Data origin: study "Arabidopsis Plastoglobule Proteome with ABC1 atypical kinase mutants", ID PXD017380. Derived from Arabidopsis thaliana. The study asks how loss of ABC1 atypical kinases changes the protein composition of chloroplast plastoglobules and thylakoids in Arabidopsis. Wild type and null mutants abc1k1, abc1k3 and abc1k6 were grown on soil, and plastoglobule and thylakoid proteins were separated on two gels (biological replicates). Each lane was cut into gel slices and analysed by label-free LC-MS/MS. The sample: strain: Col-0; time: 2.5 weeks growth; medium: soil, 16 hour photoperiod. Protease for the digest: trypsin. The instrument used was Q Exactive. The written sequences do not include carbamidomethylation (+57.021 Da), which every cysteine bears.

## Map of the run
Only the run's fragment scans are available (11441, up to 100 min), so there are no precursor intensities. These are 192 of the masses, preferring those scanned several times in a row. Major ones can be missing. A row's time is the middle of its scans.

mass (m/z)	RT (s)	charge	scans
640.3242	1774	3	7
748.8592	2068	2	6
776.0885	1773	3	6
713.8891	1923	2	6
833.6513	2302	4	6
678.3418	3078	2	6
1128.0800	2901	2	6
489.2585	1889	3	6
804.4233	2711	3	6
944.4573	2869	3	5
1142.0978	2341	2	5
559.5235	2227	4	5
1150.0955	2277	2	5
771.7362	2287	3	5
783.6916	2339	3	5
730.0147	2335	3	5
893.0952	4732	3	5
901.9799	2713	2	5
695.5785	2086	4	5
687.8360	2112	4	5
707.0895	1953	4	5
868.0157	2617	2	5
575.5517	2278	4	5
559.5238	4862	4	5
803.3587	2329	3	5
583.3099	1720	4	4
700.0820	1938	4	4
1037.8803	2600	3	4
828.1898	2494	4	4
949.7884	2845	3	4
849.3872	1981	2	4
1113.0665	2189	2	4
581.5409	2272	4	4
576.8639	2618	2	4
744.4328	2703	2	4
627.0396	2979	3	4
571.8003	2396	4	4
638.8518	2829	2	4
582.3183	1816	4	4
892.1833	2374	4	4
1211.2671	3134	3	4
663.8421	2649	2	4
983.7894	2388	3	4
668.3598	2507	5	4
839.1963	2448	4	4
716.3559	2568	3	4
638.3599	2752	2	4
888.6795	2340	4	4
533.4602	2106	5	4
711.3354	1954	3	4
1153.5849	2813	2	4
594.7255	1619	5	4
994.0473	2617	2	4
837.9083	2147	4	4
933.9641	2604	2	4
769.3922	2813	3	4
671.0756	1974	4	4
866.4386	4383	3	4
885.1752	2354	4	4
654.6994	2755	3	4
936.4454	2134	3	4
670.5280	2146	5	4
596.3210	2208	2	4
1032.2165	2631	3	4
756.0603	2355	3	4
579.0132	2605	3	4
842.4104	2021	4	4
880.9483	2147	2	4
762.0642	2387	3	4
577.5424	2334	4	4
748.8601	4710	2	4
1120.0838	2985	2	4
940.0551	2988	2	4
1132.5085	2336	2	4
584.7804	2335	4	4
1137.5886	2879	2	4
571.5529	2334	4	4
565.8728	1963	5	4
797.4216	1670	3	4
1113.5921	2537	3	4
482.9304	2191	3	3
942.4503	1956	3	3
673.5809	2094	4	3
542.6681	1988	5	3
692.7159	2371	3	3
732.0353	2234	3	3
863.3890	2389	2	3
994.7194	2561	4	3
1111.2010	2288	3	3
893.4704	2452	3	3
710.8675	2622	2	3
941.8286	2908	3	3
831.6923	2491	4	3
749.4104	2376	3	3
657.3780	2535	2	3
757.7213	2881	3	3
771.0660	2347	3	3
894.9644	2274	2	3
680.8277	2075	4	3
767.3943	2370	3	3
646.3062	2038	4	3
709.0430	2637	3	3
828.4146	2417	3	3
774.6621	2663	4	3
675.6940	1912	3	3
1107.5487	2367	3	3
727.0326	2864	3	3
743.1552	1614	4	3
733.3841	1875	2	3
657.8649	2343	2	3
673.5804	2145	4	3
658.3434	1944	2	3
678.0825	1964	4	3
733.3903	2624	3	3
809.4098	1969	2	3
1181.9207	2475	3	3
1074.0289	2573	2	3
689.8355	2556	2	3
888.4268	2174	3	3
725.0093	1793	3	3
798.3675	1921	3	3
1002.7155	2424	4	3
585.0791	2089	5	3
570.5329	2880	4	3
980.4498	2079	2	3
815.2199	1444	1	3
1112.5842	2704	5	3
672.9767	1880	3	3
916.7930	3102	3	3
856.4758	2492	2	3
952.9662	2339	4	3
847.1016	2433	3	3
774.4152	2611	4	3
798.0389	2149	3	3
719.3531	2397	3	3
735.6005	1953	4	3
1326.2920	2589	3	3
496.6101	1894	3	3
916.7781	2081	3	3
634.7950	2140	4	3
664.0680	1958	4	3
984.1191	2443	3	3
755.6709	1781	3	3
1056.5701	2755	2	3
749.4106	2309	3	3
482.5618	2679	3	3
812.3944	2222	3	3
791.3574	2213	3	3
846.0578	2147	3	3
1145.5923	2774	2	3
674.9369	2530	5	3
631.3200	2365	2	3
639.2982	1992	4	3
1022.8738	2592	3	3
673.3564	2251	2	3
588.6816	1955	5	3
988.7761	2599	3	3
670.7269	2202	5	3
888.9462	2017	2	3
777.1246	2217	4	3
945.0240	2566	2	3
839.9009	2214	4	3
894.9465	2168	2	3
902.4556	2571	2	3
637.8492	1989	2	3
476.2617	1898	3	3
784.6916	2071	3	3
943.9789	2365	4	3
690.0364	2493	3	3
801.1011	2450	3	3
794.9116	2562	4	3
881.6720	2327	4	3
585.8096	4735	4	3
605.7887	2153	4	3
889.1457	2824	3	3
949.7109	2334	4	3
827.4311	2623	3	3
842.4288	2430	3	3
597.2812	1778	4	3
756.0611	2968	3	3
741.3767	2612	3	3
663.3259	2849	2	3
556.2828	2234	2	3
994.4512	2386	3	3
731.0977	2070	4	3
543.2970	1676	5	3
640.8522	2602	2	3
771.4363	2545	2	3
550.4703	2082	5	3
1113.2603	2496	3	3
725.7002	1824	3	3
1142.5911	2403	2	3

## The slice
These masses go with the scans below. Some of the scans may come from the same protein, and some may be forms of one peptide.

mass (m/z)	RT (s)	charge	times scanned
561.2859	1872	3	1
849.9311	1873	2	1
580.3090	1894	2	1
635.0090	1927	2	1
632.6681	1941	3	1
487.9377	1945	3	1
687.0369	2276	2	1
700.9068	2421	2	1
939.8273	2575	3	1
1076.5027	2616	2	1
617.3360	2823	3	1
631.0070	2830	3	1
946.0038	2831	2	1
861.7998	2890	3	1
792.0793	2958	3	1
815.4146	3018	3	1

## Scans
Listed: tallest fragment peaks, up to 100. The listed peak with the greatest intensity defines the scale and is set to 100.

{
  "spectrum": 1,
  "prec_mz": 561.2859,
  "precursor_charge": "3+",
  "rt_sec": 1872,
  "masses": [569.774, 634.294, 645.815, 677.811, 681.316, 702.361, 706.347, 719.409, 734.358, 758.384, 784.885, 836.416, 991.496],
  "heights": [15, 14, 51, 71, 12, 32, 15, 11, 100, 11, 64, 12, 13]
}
Candidates, best first:
#1 LTLSEM(ox)TDKLDSANK, probability 0.90
Fragment ions: 569.774 = y_10^2, 634.294 = y_11^2, 645.815 = y_12-64^2, 677.811 = y_12^2, 734.358 = y_13^2, 784.885 = y_14^2, 991.496 = y_9

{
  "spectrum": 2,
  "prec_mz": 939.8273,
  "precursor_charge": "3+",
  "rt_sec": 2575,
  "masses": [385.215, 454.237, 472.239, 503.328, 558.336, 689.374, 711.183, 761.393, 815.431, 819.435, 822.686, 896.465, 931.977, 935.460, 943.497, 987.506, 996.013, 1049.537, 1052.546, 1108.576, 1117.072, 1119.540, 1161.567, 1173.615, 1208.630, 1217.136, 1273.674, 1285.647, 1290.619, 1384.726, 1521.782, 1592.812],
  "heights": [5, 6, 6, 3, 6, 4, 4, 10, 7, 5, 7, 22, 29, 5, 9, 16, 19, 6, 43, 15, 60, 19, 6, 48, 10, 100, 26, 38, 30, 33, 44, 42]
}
Candidates, best first:
#1 AEALSLELQAAQAHVDNLQQELAQAR, probability 0.99
Fragment ions: 385.215 = b_4, 454.237 = b_5-18, 472.239 = b_5, 558.336 = y_5, 761.393 = y_13^2, 815.431 = y_7, 896.465 = y_16^2, 931.977 = y_17^2, 943.497 = y_8, 987.506 = y_18-17^2, 996.013 = y_18^2, 1052.546 = y_19^2, 1108.576 = y_20-17^2, 1117.072 = y_20^2, 1173.615 = y_21^2, 1208.630 = b_12-17, 1217.136 = y_22^2, 1273.674 = y_23^2, 1285.647 = y_11, 1384.726 = y_12, 1521.782 = y_13, 1592.812 = y_14

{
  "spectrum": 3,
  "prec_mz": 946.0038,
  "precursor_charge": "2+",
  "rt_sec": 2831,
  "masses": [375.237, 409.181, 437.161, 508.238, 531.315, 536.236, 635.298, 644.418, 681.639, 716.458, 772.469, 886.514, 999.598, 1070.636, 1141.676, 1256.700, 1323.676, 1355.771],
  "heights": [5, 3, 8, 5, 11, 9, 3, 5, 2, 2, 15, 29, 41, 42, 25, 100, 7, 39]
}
Candidates, best first:
#1 VSSDFVDAALNGAIGVISR, probability 0.99
Fragment ions: 375.237 = y_3, 508.238 = a_5, 536.236 = b_5, 644.418 = y_6, 772.469 = y_8, 886.514 = y_9, 999.598 = y_10, 1070.636 = y_11, 1141.676 = y_12, 1256.700 = y_13, 1355.771 = y_14

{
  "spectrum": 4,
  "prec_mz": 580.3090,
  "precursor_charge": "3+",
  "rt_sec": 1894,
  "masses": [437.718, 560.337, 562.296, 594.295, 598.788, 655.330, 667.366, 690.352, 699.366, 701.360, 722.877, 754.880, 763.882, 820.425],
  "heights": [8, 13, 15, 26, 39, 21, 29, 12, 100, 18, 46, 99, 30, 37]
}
Candidates, best first:
#1 VLEPLHDM(ox)LDEGVKK, probability 0.90
Fragment ions: 560.337 = y_5, 562.296 = y_10-64^2, 594.295 = y_10^2, 667.366 = y_12-64^2, 690.352 = y_12-18^2, 699.366 = y_12^2, 754.880 = y_13-18^2, 763.882 = y_13^2, 820.425 = y_14^2

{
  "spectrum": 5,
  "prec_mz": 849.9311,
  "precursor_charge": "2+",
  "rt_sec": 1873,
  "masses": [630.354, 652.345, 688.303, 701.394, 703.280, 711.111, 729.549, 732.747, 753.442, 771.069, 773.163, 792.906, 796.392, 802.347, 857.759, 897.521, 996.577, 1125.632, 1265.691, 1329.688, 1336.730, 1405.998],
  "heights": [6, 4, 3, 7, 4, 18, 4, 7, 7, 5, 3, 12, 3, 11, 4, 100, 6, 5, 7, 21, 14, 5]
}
Candidates, best first:
#1 NPSAGM(ox)EVPVAGGGNVVK, probability 0.90
Fragment ions: 630.354 = y_7, 701.394 = y_8, 703.280 = b_7, 792.906 = y_17^2, 802.347 = b_8, 897.521 = y_10, 996.577 = y_11, 1125.632 = y_12, 1265.691 = y_14-64, 1329.688 = y_14, 1336.730 = y_15-64

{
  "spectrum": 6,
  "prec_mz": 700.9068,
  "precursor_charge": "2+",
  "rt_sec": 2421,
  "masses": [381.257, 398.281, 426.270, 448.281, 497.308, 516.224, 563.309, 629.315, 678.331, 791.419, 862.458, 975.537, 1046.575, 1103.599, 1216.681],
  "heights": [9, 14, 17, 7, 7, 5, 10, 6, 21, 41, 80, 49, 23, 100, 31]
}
Candidates, best first:
#1 LALGALALDDTLSK, probability 0.99
Fragment ions: 426.270 = b_5, 448.281 = y_4, 563.309 = y_5, 678.331 = y_6, 791.419 = y_7, 862.458 = y_8, 975.537 = y_9, 1046.575 = y_10, 1103.599 = y_11, 1216.681 = y_12

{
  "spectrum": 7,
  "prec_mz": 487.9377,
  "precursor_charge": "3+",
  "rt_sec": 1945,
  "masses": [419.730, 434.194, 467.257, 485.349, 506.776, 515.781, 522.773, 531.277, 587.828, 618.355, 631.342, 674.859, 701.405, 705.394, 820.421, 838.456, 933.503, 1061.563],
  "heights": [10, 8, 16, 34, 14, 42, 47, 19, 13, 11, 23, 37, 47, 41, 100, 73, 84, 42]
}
Candidates, best first:
#1 LSSLQIDSSIDKR, probability 0.99
Fragment ions: 467.257 = y_8^2, 522.773 = y_9-17^2, 587.828 = y_10^2, 618.355 = y_5, 631.342 = y_11^2, 674.859 = y_12^2, 705.394 = y_6, 820.421 = y_7, 933.503 = y_8, 1061.563 = y_9

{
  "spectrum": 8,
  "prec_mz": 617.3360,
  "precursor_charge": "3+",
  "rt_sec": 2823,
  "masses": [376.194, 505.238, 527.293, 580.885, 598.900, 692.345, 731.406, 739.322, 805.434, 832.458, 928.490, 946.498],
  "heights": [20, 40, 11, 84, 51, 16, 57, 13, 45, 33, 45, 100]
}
Candidates, best first:
#1 VM(ox)QLFGLVNTLLENSR, probability 0.90
Fragment ions: 376.194 = y_3, 505.238 = y_4, 692.345 = b_6, 731.406 = y_6, 805.434 = b_7, 832.458 = y_7, 928.490 = y_8-18, 946.498 = y_8

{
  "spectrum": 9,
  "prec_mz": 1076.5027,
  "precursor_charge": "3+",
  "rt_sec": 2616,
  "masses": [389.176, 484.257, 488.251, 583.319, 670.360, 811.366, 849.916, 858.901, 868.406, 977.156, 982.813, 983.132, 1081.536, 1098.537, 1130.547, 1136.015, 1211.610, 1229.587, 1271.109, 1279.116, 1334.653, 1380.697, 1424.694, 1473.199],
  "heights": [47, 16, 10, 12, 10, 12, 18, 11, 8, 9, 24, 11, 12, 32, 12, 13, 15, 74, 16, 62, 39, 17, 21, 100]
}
Candidates, best first: no reliable match

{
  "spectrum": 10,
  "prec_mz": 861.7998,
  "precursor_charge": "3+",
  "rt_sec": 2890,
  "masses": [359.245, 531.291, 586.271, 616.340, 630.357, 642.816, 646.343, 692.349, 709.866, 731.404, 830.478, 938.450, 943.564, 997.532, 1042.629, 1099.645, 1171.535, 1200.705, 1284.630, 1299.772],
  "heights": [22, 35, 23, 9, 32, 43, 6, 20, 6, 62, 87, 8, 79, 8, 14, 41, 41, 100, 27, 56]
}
Candidates, best first:
#1 LSEGTGVNANNNIVTGVLVTVGDLAR, probability 0.90
Fragment ions: 359.245 = y_3, 531.291 = y_5, 630.357 = y_6, 731.404 = y_7, 830.478 = y_8, 943.564 = y_9, 1042.629 = y_10, 1099.645 = y_11, 1171.535 = b_12, 1200.705 = y_12, 1284.630 = b_13, 1299.772 = y_13

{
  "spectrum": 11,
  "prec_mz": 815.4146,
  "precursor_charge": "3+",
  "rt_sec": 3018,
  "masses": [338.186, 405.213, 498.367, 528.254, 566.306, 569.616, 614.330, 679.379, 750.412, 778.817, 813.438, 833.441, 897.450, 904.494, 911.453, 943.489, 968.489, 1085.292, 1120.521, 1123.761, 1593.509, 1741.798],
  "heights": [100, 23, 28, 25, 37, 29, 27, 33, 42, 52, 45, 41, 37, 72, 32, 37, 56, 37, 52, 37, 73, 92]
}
Candidates, best first:
#1 LYQEADVPGLYNLAM(ox)AIIDYR, probability 0.90
Fragment ions: 338.186 = y_2, 405.213 = b_3, 679.379 = y_5, 750.412 = y_6, 897.450 = y_7, 904.494 = y_8-64, 968.489 = y_8

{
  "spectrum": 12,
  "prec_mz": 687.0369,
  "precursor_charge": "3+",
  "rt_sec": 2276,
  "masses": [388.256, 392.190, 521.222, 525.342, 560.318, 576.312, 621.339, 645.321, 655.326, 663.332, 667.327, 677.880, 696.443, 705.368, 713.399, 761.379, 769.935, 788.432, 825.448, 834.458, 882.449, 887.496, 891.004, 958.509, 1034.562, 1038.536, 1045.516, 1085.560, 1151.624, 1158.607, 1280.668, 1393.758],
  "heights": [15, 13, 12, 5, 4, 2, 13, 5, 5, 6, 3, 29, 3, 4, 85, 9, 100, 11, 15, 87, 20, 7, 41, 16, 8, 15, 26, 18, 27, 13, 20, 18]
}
Candidates, best first:
#1 DYLEIALRPVQGSGGDIGAK, probability 0.90
Fragment ions: 388.256 = y_4, 521.222 = b_4, 621.339 = y_13^2, 677.880 = y_14^2, 713.399 = y_15^2, 761.379 = y_9, 769.935 = y_16^2, 825.448 = y_17-18^2, 834.458 = y_17^2, 891.004 = y_18^2, 1085.560 = y_12

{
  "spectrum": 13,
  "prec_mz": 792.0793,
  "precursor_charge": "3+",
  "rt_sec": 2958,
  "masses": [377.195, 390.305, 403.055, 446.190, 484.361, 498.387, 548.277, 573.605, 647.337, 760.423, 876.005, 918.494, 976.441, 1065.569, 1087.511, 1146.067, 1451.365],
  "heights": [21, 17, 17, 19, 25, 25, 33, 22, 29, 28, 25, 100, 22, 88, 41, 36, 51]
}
Candidates, best first:
#1 GVSDSGPAQQLVGLFGTLVSQGEK, probability 0.90
Fragment ions: 446.190 = b_5, 548.277 = y_5, 647.337 = y_6, 760.423 = y_7, 918.494 = y_9, 1065.569 = y_10

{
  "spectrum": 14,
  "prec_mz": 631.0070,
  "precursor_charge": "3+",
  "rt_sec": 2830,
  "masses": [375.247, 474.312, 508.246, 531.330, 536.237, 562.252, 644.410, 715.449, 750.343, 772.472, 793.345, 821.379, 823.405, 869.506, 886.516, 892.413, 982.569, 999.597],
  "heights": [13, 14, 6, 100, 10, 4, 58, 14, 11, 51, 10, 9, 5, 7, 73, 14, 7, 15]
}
The same neutral mass as scan 3, in a different charge state and at about the same time. Shared peaks include scan 3's b_5, y_6, y_8, y_9 and y_10.
Candidates, best first:
#1 VSSDFVDAALNGAIGVISR, probability 0.99
Fragment ions: 474.312 = y_4, 508.246 = a_5, 531.330 = y_5, 536.237 = b_5, 644.410 = y_6, 715.449 = y_7, 750.343 = b_7, 772.472 = y_8, 821.379 = b_8, 869.506 = y_9-17, 886.516 = y_9, 892.413 = b_9, 982.569 = y_10-17, 999.597 = y_10

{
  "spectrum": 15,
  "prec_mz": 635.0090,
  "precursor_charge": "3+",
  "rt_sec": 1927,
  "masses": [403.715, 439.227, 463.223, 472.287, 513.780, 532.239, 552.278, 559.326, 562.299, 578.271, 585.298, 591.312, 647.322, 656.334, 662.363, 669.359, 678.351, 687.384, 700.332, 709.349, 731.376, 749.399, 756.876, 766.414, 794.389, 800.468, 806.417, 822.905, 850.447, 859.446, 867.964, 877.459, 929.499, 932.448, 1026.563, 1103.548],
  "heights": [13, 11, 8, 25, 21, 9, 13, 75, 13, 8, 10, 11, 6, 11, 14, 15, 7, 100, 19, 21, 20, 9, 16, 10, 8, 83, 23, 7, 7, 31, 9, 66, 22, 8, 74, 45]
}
Candidates, best first:
#1 APLTAHASQPEIQSSLPR, probability 0.99
Fragment ions: 439.227 = b_9^2, 472.287 = y_4, 513.780 = y_9^2, 552.278 = b_11^2, 559.326 = y_5, 662.363 = b_7, 669.359 = y_6-18, 687.384 = y_6, 731.376 = b_8-18, 749.399 = b_8, 800.468 = y_7, 859.446 = b_9-18, 867.964 = y_16^2, 877.459 = b_9, 929.499 = y_8, 1026.563 = y_9, 1103.548 = b_11

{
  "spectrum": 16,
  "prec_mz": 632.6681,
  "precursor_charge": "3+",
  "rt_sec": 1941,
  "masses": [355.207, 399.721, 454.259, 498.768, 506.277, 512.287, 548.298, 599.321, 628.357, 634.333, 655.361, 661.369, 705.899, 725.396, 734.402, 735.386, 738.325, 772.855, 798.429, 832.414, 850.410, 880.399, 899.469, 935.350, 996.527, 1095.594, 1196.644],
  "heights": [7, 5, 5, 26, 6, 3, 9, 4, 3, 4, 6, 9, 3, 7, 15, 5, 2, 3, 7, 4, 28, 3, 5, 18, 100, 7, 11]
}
Candidates, best first:
#1 EAEVGTLTVPTHSSQIAR, probability 0.99
Fragment ions: 399.721 = y_7^2, 498.768 = y_9^2, 548.298 = y_10^2, 655.361 = y_12^2, 661.369 = y_6, 705.899 = y_13^2, 725.396 = y_14-18^2, 734.402 = y_14^2, 798.429 = y_7, 899.469 = y_8, 996.527 = y_9, 1095.594 = y_10, 1196.644 = y_11

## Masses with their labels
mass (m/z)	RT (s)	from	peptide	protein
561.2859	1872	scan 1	LTLSEM(ox)TDKLDSANK	GBPL3
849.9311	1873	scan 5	NPSAGM(ox)EVPVAGGGNVVK	NUP160
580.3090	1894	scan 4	VLEPLHDM(ox)LDEGVKK	TOR
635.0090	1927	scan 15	APLTAHASQPEIQSSLPR	hypothetical protein (A0A7G2F4B1)
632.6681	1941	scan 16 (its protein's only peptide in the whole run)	EAEVGTLTVPTHSSQIAR	Nucleoporin-like protein (F4K465) (rests on one peptide)
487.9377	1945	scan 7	LSSLQIDSSIDKR	NUP160
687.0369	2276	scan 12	DYLEIALRPVQGSGGDIGAK	GBPL3
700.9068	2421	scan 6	LALGALALDDTLSK	MIC60
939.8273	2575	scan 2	AEALSLELQAAQAHVDNLQQELAQAR	GBPL3
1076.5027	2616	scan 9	no label	-
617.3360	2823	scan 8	VM(ox)QLFGLVNTLLENSR	TOR
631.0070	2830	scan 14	VSSDFVDAALNGAIGVISR	Clustered mitochondria protein homolog (A0A7G2EQQ3)
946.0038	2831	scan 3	VSSDFVDAALNGAIGVISR	Clustered mitochondria protein homolog (A0A7G2EQQ3)
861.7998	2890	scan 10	LSEGTGVNANNNIVTGVLVTVGDLAR	TOR
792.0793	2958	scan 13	GVSDSGPAQQLVGLFGTLVSQGEK	hypothetical protein (A0A7G2F4B1)
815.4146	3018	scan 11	LYQEADVPGLYNLAM(ox)AIIDYR	Clustered mitochondria protein homolog (A0A7G2EQQ3)

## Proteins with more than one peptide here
- Scans 1, 2 and 12: 3 peptides of Guanylate-binding family protein (GBPL3, F4KG14). These scans cover residues 230-249, 740-754 and 918-943 of its 1082 residues.
- Scans 3, 11 and 14: 2 peptides of Clustered mitochondria protein homolog (AT9943_LOCUS13402, A0A7G2EQQ3). These scans cover residues 466-484 and 577-597 of its 1634 residues.
- Scans 4, 8 and 10: 3 peptides of Serine/threonine-protein kinase TOR (TOR, Q9FR53). These scans cover residues 704-729, 1955-1969 and 2107-2122 of its 2481 residues.
- Scans 5 and 7: 2 peptides of Nuclear pore complex protein NUP160 (NUP160, Q9C811). These scans cover residues 7-24 and 770-782 of its 1495 residues.
- Scans 13 and 15: 2 peptides of hypothetical protein (AT9943_LOCUS18035, A0A7G2F4B1). These scans cover residues 410-433 and 1210-1227 of its 1668 residues.